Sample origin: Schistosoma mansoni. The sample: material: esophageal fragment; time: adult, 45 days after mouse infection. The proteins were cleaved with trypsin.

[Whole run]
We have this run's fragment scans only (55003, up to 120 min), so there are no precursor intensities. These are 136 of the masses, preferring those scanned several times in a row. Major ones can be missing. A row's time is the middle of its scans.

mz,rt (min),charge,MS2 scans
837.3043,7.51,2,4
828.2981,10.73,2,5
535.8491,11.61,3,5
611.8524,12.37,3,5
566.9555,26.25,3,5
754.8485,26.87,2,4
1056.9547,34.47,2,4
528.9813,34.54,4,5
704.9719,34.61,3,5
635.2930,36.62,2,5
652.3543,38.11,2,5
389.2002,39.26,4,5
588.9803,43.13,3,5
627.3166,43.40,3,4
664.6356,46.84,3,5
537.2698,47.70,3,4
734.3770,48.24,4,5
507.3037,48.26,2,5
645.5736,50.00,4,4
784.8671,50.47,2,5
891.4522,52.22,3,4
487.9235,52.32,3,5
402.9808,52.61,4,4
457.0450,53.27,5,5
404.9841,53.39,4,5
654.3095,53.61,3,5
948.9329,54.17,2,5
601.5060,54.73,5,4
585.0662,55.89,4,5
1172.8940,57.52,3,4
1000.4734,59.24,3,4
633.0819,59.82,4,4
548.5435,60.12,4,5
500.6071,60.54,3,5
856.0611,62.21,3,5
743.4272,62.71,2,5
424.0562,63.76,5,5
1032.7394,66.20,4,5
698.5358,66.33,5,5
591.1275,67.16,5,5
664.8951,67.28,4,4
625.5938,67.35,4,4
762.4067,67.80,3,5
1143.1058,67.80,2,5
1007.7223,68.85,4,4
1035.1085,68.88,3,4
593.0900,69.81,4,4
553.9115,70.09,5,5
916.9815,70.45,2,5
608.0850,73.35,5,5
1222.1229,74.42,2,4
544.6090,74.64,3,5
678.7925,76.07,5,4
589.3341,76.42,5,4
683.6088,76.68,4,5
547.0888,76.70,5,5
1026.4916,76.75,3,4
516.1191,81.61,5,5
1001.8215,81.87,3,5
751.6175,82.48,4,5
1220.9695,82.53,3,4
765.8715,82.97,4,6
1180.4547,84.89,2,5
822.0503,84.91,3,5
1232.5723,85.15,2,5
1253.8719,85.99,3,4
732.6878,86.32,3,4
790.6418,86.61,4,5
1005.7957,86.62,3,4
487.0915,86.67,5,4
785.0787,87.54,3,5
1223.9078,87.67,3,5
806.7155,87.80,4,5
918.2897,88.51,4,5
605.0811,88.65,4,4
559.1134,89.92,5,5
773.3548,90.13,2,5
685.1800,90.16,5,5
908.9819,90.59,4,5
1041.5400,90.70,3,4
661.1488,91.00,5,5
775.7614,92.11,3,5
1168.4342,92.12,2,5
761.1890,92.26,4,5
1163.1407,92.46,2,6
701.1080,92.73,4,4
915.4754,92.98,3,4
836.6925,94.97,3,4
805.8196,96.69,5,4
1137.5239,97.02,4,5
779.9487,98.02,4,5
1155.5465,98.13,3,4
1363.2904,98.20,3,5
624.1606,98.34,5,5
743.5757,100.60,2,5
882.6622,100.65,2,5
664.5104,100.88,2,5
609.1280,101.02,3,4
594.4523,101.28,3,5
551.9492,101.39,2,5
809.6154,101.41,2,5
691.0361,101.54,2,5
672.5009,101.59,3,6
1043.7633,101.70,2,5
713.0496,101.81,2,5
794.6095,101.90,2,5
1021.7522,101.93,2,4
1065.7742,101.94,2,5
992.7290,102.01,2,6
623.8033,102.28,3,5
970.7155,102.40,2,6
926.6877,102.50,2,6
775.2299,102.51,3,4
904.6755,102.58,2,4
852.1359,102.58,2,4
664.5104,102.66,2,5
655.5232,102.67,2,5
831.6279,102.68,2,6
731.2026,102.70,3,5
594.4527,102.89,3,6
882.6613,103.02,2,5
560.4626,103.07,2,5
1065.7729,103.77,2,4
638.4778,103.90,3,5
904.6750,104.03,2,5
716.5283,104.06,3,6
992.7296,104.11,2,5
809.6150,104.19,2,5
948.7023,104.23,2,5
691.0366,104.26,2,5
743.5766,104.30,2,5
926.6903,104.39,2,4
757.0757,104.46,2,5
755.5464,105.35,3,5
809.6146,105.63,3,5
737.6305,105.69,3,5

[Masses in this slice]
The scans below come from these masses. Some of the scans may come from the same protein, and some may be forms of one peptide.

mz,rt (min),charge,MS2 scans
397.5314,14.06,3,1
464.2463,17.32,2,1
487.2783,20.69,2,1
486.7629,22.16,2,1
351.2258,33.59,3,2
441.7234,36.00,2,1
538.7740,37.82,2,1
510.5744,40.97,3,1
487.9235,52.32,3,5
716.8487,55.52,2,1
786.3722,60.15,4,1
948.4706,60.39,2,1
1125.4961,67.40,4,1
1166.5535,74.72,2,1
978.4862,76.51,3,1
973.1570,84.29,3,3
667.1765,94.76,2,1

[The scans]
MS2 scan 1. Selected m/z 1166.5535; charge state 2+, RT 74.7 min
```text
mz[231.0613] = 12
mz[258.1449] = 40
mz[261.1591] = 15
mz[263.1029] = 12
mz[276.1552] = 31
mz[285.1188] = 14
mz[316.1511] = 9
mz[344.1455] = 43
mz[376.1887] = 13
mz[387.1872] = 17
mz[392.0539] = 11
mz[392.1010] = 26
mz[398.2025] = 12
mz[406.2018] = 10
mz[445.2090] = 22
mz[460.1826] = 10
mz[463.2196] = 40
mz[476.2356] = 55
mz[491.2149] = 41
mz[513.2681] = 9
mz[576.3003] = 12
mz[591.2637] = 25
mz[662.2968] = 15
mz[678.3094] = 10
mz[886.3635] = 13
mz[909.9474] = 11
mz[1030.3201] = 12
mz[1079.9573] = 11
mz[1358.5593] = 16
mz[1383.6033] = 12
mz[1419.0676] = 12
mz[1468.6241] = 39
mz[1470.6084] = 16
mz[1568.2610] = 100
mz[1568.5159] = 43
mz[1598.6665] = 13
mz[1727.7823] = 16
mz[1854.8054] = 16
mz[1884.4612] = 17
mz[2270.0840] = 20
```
Peptide: none found

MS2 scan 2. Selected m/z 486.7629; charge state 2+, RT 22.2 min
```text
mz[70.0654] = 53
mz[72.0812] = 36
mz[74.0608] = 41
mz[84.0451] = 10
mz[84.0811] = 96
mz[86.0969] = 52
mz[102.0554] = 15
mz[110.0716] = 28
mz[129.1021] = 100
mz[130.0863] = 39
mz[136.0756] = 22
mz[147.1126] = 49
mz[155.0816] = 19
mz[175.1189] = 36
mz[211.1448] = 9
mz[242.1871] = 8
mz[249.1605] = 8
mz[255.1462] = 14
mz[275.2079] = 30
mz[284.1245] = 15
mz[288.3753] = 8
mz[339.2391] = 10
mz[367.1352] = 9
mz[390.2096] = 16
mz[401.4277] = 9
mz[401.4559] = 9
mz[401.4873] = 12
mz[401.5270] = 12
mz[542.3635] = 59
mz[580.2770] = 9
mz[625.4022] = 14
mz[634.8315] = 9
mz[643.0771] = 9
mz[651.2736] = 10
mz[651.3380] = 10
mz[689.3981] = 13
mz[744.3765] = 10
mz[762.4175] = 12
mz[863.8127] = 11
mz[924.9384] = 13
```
Peptide: (-17.03)-QATM(+15.99)GPLKK [almost certain]
Labelled peaks: y1 +K = 147.1126, y2 +K = 275.2079, y5 +GPL = 542.3635, y6 +M(+15.99) = 689.3981, b3 +(-17.03)-QAT = 284.1245, y1-H2O = 129.1021, y1-NH3 = 130.0863, y6-CH4SO = 625.4022, b8-CH4SO = 762.4175, a1 = 84.0451, a2 = 155.0816, int. PLK = 339.2391, Imm-P = 70.0654, Imm-T = 74.0608, Imm-K-NH3 = 84.0811, Imm-L/I = 86.0969

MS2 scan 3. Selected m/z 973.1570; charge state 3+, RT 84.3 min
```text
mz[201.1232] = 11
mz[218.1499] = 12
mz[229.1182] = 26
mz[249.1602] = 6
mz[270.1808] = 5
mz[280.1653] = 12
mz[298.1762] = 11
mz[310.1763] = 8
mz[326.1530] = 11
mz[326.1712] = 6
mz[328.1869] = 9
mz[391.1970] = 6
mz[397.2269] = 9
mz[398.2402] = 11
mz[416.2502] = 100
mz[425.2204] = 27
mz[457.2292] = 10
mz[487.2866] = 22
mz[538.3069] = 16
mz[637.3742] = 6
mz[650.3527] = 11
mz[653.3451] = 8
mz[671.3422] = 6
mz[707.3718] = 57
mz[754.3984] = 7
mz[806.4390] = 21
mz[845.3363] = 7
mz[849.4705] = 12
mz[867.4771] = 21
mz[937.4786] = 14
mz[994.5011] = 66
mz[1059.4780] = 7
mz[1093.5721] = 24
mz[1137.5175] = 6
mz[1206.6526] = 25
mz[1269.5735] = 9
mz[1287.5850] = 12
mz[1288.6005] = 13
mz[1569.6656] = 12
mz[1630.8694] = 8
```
Peptide: EVVEPVTIMEC(+57.02)PPMVIVGMVGYAPTAK [almost certain]
Labelled peaks: y2 +AK = 218.1499, y4 +PT = 416.2502, y5 +A = 487.2866, y6 +Y = 650.3527, y7 +G = 707.3718, y8 +V = 806.4390, y9 +M = 937.4786, y10 +G = 994.5011, y11 +V = 1093.5721, y12 +I = 1206.6526, y16 = 1630.8694, b2 +EV = 229.1182, b3 +V = 328.1869, b4 +E = 457.2292, b6 +PV = 653.3451, b7 +T = 754.3984, b8 +I = 867.4771, b11 +MEC(+57.02) = 1287.5850, y4-H2O = 398.2402, b3-H2O = 310.1763, b8-H2O = 849.4705, b11-H2O = 1269.5735, a2 = 201.1232, int. IVG = 270.1808, int. PVT-H2O = 280.1653, int. PVT = 298.1762, int. PPM = 326.1530, int. VEP = 326.1712, int. VGYA = 391.1970, int. PPMV = 425.2204, int. PPMVI = 538.3069, int. PPMVIV = 637.3742, int. PVTIME = 671.3422

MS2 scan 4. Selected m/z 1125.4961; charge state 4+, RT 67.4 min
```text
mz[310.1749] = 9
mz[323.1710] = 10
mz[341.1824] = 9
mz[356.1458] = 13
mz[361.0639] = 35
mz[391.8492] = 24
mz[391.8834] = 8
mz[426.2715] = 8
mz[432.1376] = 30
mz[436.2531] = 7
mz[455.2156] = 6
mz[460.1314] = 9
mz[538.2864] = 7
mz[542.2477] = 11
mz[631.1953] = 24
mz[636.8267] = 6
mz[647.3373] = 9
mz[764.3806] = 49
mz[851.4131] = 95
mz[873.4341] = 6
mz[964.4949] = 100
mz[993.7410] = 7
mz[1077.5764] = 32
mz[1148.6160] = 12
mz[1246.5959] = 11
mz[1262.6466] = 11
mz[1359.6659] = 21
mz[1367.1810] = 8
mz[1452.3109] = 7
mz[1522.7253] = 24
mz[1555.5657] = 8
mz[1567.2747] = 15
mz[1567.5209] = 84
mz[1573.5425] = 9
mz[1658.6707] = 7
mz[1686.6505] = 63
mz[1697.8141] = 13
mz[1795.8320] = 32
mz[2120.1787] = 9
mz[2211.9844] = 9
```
Peptide: C(+39.99)C(+57.02)GVNGYEDYRESIPIAC(+57.02)C(+57.02)DHHVSTC(+57.02)LNALLSPEEVYK [about even]
Labelled peaks: y2 +YK = 310.1749, y4 +EV = 538.2864, y6 +PE = 764.3806, y7 +S = 851.4131, y8 +L = 964.4949, y9 +L = 1077.5764, y10 +A = 1148.6160, b3 +C(+39.99)C(+57.02)G = 361.0639, b4 +V = 460.1314, b6 +NG = 631.1953, b14 = 1686.6505, b13-H2O = 1555.5657, a4 = 432.1376, int. PEE = 356.1458, int. PEEV = 455.2156

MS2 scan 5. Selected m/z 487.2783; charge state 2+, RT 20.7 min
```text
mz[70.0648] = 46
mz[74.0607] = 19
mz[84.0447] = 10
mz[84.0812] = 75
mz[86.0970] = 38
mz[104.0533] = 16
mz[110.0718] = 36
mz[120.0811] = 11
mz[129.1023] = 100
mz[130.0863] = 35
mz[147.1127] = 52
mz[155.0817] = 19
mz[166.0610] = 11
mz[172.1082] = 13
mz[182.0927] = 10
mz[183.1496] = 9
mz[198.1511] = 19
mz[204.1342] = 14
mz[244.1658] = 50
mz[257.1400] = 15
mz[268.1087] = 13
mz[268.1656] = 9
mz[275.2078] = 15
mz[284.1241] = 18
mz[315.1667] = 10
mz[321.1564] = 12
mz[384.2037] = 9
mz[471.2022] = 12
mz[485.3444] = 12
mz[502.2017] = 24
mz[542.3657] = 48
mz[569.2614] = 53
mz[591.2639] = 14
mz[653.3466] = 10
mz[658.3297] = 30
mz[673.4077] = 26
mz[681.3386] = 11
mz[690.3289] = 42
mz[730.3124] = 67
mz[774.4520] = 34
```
Compared with scan 2, this peptide measures about 1.03 Da heavier. Recurring here: that scan's y1, y2 and y5.
Peptide: QATMGPLKK [almost certain]
Labelled peaks: y1 +K = 147.1127, y2 +K = 275.2078, y4 +PL = 485.3444, y5 +G = 542.3657, y6 +M = 673.4077, y7 +T = 774.4520, y1-H2O = 129.1023, y1-NH3 = 130.0863, b2-H2O = 182.0927, b3-NH3 = 284.1241, b5-H2O = 471.2022, b7-H2O = 681.3386, a2 = 172.1082, int. GPL = 268.1656, Imm-P = 70.0648, Imm-T = 74.0607, Imm-Q-NH3 = 84.0447, Imm-K-NH3 = 84.0812, Imm-L/I = 86.0970, Imm-M = 104.0533

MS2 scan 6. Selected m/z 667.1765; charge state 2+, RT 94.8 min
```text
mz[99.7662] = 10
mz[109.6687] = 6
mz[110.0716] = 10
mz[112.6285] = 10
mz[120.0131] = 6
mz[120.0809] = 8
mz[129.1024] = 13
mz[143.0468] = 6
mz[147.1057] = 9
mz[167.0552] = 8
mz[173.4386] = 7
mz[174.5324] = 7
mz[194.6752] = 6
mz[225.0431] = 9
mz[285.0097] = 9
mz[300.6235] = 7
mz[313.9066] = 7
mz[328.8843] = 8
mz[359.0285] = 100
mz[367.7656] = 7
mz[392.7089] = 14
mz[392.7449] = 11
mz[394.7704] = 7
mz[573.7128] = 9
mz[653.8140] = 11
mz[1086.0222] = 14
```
Peptide: unknown

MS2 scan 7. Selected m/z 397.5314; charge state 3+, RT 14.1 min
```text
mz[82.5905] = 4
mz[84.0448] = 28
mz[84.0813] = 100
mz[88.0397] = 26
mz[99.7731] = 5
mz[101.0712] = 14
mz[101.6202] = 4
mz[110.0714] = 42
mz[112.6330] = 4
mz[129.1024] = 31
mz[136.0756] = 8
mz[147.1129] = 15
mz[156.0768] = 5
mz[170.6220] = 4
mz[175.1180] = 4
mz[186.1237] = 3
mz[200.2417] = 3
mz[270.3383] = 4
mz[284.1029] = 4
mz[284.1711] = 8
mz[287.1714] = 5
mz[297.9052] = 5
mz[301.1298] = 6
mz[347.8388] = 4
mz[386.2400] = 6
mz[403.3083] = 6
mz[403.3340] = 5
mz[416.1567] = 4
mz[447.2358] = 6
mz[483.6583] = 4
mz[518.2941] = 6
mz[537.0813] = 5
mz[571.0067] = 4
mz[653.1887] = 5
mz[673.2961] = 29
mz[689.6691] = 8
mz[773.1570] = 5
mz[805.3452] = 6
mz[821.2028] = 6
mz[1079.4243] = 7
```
Peptide: KGTVDQDYHK [almost certain]
Labelled peaks: y1 +K = 147.1129, y2 +H = 284.1711, y3 +Y = 447.2358, y6 +DQD = 805.3452, b2 +KG = 186.1237, b3 +T = 287.1714, b4 +V = 386.2400, y1-H2O = 129.1024, y5-NH3 = 673.2961, int. DYH = 416.1567, Imm-Q-NH3 = 84.0448, Imm-K-NH3 = 84.0813, Imm-D = 88.0397, Imm-Q = 101.0712, Imm-H = 110.0714, Imm-Y = 136.0756

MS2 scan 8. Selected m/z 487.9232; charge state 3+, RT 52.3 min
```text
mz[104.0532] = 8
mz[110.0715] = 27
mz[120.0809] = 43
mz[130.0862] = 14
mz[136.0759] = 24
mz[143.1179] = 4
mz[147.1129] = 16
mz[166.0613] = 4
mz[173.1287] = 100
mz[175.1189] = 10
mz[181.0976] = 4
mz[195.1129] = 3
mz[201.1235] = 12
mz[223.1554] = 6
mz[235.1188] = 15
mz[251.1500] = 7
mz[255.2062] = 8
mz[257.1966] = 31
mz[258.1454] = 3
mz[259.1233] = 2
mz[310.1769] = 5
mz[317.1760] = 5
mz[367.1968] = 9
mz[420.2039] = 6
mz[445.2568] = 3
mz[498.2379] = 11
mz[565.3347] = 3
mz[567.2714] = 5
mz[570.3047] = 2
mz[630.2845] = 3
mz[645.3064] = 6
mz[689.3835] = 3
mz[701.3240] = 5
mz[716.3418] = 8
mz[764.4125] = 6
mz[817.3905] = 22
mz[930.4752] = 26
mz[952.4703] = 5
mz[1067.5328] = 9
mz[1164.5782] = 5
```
Peptide: SLPPHLTAFMGYK [almost certain]
Labelled peaks: y1 +K = 147.1129, y2 +Y = 310.1769, y3 +G = 367.1968, y4 +M = 498.2379, y5 +F = 645.3064, y6 +A = 716.3418, y7 +T = 817.3905, y8 +L = 930.4752, y9 +H = 1067.5328, y10 +P = 1164.5782, b2 +SL = 201.1235, y1-NH3 = 130.0862, a2 = 173.1287, int. PP = 195.1129, int. HL-CO = 223.1554, int. PH = 235.1188, int. HL = 251.1500, int. LPPH = 445.2568, Imm-M = 104.0532, Imm-H = 110.0715, Imm-F = 120.0809, Imm-Y = 136.0759

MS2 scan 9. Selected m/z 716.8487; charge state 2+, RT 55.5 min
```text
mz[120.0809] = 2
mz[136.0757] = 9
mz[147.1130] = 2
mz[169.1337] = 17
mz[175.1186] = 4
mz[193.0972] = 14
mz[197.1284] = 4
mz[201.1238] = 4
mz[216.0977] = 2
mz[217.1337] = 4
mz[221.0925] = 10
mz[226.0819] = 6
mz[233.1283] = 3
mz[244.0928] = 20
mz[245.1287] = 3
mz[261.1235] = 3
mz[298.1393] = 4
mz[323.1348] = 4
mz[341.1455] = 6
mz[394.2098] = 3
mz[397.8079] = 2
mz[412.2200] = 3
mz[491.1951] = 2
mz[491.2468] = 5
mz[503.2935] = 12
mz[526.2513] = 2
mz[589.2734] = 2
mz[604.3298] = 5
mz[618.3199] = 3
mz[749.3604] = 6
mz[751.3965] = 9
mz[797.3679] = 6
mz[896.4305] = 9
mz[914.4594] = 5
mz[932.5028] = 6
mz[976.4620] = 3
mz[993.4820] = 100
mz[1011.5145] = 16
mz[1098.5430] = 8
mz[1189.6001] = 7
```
Peptide: ENPVPFMDSIQR [almost certain]
Labelled peaks: y1 +R = 175.1186, y4 +SIQ = 503.2935, y5 +D = 618.3199, y6 +M = 749.3604, y7 +F = 896.4305, y8 +P = 993.4820, y10 +PV = 1189.6001, b2 +EN = 244.0928, b3 +P = 341.1455, y8-NH3 = 976.4620, b2-H2O = 226.0819, b3-H2O = 323.1348, b7-H2O = 797.3679, a2 = 216.0977, int. PV-CO = 169.1337, int. PV = 197.1284, int. SI = 201.1238, int. PF-CO = 217.1337, int. PF = 245.1287, int. PFMD = 491.1951, Imm-F = 120.0809
Likely co-fragmented peptide: GYISPYFLNTEK/2 at m/z 716.36, with y1 = 147.1130, b2 = 221.0925, y4 = 491.2468, y5 = 604.3298, y6 = 751.3965, y7 = 914.4594, y8 = 1011.5145, y9 = 1098.5430

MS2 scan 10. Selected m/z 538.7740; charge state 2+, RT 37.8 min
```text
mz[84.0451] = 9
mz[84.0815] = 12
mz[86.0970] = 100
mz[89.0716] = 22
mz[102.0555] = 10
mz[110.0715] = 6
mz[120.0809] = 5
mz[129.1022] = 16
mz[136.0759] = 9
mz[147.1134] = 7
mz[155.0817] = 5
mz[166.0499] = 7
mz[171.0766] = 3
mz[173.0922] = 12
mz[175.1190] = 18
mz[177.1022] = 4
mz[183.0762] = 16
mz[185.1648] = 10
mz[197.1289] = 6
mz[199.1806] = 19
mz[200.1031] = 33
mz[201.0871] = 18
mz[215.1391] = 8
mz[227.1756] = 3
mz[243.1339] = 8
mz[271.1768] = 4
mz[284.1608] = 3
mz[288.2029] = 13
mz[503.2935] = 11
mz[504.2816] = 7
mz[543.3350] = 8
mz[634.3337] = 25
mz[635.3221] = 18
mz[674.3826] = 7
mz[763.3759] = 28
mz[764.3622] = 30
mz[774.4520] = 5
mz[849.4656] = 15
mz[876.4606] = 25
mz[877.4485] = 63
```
Peptide: no peptide assigned

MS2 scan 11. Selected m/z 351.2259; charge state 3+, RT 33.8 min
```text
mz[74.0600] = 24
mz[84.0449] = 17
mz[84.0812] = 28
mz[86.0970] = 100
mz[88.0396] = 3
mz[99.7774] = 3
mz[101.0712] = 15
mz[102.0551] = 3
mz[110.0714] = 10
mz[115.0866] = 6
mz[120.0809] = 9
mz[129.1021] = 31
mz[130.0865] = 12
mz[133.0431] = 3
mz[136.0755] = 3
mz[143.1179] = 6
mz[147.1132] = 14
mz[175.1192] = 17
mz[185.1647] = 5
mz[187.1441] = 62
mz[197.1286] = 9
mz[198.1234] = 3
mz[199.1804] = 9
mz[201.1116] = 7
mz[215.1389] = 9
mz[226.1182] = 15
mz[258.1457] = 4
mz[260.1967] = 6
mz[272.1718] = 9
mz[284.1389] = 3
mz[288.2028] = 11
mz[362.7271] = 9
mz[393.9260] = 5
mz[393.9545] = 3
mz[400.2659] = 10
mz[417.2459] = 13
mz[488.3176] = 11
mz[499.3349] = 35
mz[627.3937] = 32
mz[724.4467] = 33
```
Peptide: TLIPQVKPR [almost certain]
Labelled peaks: y1 +R = 175.1192, y2 +P = 272.1718, y3 +K = 400.2659, y4 +V = 499.3349, y5 +Q = 627.3937, y6 +P = 724.4467, y6^2 = 362.7271, b2 +TL = 215.1389, b2-H2O = 197.1286, a1 = 74.0600, a2 = 187.1441, int. PQ-CO = 198.1234, int. PQ = 226.1182, Imm-Q-NH3 = 84.0449, Imm-K-NH3 = 84.0812, Imm-L/I = 86.0970, Imm-Q = 101.0712

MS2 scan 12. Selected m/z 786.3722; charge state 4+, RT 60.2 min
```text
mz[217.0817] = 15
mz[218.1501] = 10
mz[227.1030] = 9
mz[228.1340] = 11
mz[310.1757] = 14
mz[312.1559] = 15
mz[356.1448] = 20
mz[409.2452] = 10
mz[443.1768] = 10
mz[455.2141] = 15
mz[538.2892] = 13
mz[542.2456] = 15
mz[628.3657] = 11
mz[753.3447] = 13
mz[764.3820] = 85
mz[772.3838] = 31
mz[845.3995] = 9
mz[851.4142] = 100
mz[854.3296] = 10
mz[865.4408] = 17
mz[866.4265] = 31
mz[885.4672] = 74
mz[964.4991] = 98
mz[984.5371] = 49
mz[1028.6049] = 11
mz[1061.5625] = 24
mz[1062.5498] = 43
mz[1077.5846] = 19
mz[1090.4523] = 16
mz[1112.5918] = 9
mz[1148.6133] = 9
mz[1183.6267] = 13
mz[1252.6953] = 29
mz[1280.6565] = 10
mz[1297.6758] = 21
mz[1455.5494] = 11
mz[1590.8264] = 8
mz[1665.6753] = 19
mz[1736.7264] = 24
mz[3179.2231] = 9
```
Peptide: ESIPIAC(+57.02)C(+57.02)DHHVSTC(+57.02)LNALLSPEEVYK [highly likely]
Labelled peaks: y2 +YK = 310.1757, y3 +V = 409.2452, y4 +E = 538.2892, y6 +PE = 764.3820, y7 +S = 851.4142, y8 +L = 964.4991, y9 +L = 1077.5846, y10 +A = 1148.6133, b2 +ES = 217.0817, b3-H2O = 312.1559, int. PEE = 356.1448, int. SPEE = 443.1768, int. PEEV = 455.2141
Likely co-fragmented peptide: KGTLEDQIVQANPVLEAYGNAK/3 at m/z 786.75, with y2 = 218.1501, b7 = 772.3838, y8 = 865.4408, b8 = 885.4672, b9 = 984.5371, y10 = 1061.5625, b10 = 1112.5918, b11 = 1183.6267, b12 = 1297.6758

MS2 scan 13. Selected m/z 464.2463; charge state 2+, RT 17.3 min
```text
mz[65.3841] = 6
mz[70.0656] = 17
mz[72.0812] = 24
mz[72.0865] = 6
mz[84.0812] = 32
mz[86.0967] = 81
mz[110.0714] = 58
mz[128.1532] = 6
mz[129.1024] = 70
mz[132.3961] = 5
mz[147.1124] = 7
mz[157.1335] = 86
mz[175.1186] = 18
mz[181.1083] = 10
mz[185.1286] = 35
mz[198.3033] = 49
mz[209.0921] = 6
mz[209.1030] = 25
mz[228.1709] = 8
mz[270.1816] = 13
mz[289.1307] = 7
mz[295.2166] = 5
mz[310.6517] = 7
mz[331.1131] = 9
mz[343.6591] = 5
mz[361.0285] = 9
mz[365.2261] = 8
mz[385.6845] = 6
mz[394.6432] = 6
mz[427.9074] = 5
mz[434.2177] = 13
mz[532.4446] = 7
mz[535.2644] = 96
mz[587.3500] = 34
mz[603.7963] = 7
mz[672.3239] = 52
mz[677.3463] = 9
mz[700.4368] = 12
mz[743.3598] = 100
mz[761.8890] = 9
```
Peptide: AIAHTQMR [almost certain]
Labelled peaks: y1 +R = 175.1186, y3 +QM = 434.2177, y4 +T = 535.2644, y5 +H = 672.3239, y6 +A = 743.3598, b2 +AI = 185.1286, y2-NH3 = 289.1307, a2 = 157.1335, a3 = 228.1709, int. AH-CO = 181.1083, int. AH = 209.1030, Imm-L/I = 86.0967, Imm-H = 110.0714

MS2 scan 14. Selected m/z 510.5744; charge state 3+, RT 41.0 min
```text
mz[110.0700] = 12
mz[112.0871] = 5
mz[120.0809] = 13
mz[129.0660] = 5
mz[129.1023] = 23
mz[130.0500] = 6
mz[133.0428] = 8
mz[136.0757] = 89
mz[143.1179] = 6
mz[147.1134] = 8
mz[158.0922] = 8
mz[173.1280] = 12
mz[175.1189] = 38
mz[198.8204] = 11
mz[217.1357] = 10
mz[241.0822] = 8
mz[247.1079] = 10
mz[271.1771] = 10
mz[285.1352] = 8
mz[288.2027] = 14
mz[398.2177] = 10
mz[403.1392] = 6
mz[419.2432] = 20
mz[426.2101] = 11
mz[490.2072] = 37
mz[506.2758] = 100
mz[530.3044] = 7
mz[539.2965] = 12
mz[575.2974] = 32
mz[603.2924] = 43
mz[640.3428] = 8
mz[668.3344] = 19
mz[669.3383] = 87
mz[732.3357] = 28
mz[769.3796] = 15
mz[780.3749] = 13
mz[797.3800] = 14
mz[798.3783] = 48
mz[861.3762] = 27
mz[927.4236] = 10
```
Peptide: M(+15.99)REGIEEYSMLR [almost certain]
Labelled peaks: y1 +R = 175.1189, y2 +L = 288.2027, y3 +M = 419.2432, y4 +S = 506.2758, y5 +Y = 669.3383, y6 +E = 798.3783, y7 +E = 927.4236, b4 = 490.2072, b5 +I = 603.2924, b6 +E = 732.3357, b7 +E = 861.3762, y1-NH3 = 158.0922, y2-NH3 = 271.1771, y6-H2O = 780.3749, b4-CH4SO = 426.2101, b5-CH4SO = 539.2965, b6-CH4SO = 668.3344, b7-CH4SO = 797.3800, a5 = 575.2974, Imm-R-NH3 = 112.0871, Imm-Y = 136.0757

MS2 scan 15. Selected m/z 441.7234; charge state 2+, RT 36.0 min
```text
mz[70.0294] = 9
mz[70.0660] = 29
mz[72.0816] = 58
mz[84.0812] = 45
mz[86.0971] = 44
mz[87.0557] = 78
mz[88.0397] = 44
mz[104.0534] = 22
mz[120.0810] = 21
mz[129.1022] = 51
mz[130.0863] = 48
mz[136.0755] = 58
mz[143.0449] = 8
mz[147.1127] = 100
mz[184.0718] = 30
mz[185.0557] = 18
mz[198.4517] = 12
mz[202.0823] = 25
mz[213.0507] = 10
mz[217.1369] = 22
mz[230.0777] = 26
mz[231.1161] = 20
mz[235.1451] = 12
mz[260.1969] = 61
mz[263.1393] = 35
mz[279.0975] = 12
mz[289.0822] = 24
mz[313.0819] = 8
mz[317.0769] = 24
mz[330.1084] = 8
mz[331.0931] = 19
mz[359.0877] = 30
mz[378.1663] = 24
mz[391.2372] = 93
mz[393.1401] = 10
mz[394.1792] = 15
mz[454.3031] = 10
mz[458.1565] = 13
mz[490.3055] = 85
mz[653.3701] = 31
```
Peptide: NDYVMIK [almost certain]
Labelled peaks: y1 +K = 147.1127, y2 +I = 260.1969, y3 +M = 391.2372, y4 +V = 490.3055, y5 +Y = 653.3701, b2 +ND = 230.0777, b3 +Y = 393.1401, y1-H2O = 129.1022, y1-NH3 = 130.0863, b2-NH3 = 213.0507, a1 = 87.0557, a2 = 202.0823, int. VM = 231.1161, int. YV-CO = 235.1451, int. YV = 263.1393, int. DY = 279.0975, int. DYV = 378.1663, int. YVM = 394.1792, Imm-V = 72.0816, Imm-K-NH3 = 84.0812, Imm-L/I = 86.0971, Imm-D = 88.0397, Imm-M = 104.0534, Imm-Y = 136.0755

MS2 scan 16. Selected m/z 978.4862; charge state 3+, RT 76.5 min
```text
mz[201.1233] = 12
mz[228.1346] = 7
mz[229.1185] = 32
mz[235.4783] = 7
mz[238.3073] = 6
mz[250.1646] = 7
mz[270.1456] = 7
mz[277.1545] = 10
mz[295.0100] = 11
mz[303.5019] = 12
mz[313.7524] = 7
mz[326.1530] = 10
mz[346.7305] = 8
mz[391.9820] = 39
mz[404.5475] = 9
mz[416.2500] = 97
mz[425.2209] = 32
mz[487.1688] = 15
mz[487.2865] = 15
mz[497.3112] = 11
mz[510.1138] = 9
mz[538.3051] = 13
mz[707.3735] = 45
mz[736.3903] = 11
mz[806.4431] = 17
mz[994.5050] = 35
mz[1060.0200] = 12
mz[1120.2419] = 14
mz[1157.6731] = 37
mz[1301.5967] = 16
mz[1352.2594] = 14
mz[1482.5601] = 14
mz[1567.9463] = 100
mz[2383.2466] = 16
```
Peptide: EVVEPVTIMEC(+57.02)PPM(+15.99)VIVGMVGYAPTAK [less likely]; alternatively EVVEPVTIM(+15.99)EC(+57.02)PPMVIVGMVGYAPTAK [less likely]
Localization is not certain.
Labelled peaks, taking the likeliest candidate: y4 = 416.2500, y5 +A = 487.2865, y7 +GY = 707.3735, y8 +V = 806.4431, y10 +GM = 994.5050, b2 +EV = 229.1185, b7-H2O = 736.3903, a2 = 201.1233, int. APT = 270.1456

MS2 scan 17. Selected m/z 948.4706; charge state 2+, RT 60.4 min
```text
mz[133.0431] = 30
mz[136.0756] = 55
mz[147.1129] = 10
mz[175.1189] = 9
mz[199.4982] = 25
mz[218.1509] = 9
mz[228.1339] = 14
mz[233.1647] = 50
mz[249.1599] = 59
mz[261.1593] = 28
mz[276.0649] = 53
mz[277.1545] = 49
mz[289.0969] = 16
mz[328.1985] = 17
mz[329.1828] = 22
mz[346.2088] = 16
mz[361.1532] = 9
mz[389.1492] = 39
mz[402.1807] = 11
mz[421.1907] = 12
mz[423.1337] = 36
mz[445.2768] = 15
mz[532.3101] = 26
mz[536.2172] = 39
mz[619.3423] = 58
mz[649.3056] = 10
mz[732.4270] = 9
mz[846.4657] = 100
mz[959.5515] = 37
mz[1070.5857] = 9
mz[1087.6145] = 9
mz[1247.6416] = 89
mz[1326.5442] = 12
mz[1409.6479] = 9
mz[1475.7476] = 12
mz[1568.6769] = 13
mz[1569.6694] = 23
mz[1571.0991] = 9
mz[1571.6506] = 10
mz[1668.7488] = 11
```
Peptide: LFC(+57.02)DIC(+57.02)QINLSSVQAK [almost certain]
Labelled peaks: y1 +K = 147.1129, y2 +A = 218.1509, y3 +Q = 346.2088, y4 +V = 445.2768, y5 +S = 532.3101, y6 +S = 619.3423, y7 +L = 732.4270, y8 +N = 846.4657, y9 +I = 959.5515, y10 +Q = 1087.6145, y11 +C(+57.02) = 1247.6416, y13 +DI = 1475.7476, b2 +LF = 261.1593, b3 +C(+57.02) = 421.1907, b4 +D = 536.2172, b5 +I = 649.3056, y3-H2O = 328.1985, y3-NH3 = 329.1828, y10-NH3 = 1070.5857, a2 = 233.1647, int. IN = 228.1339, int. C(+57.02)D = 276.0649, int. C(+57.02)Q = 289.0969, int. C(+57.02)DI = 389.1492, int. IC(+57.02)Q = 402.1807, int. FC(+57.02)D = 423.1337, Imm-C(cam) = 133.0431

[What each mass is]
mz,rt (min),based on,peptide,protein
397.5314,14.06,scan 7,KGTVDQDYHK,"O-acyltransferase (Membrane bound) domain containing protein, putative (G4M1H9)"
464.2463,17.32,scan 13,AIAHTQMR,Putative 60s ribosomal protein L3 (A0A3Q0KFH7)
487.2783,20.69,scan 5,QATMGPLKK,Putative 60s ribosomal protein L3 (A0A3Q0KFH7)
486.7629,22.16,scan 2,(-17.03)-QATM(+15.99)GPLKK,Putative 60s ribosomal protein L3 (A0A3Q0KFH7)
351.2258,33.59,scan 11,TLIPQVKPR,Putative 60s ribosomal protein L3 (A0A3Q0KFH7)
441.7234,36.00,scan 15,NDYVMIK,Putative 60s ribosomal protein L3 (A0A3Q0KFH7)
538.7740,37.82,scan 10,unknown,-
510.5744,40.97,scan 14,M(+15.99)REGIEEYSMLR,Tetraspanin (Q86D97)
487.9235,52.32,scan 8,SLPPHLTAFMGYK,Putative 60s ribosomal protein L3 (A0A3Q0KFH7)
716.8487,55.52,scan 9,ENPVPFMDSIQR,Tetraspanin (Q86D97)
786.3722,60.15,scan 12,ESIPIAC(+57.02)C(+57.02)DHHVSTC(+57.02)LNALLSPEEVYK,Tetraspanin (Q86D97)
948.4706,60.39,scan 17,LFC(+57.02)DIC(+57.02)QINLSSVQAK,C2H2-type domain-containing protein (A0A3Q0KD05)
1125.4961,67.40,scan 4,C(+39.99)C(+57.02)GVNGYEDYRESIPIAC(+57.02)C(+57.02)DHHVSTC(+57.02)LNALLSPEEVYK (only a guess),"Tetraspanin (Q86D97), if the peptide is right"
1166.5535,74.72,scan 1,unknown,-
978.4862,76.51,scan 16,EVVEPVTIMEC(+57.02)PPM(+15.99)VIVGMVGYAPTAK (only a guess),"Putative 60s ribosomal protein L3 (A0A3Q0KFH7), if the peptide is right"
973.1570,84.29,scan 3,EVVEPVTIMEC(+57.02)PPMVIVGMVGYAPTAK,Putative 60s ribosomal protein L3 (A0A3Q0KFH7)
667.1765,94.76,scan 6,unknown,-

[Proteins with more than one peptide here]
- Scans 2, 3, 5, 8, 11, 13 and 15: 6 peptides of Putative 60s ribosomal protein L3 (A0A3Q0KFH7). These scans cover residues 38-50, 71-97, 162-169, 344-350, 366-374 and 402-410 of its 419 residues. Scan 16 may belong here too.
- Scans 9, 12 and 14: 3 peptides of Tetraspanin (Q86D97). These scans cover residues 121-132, 136-147 and 162-188 of its 247 residues. Scan 4 may belong here too.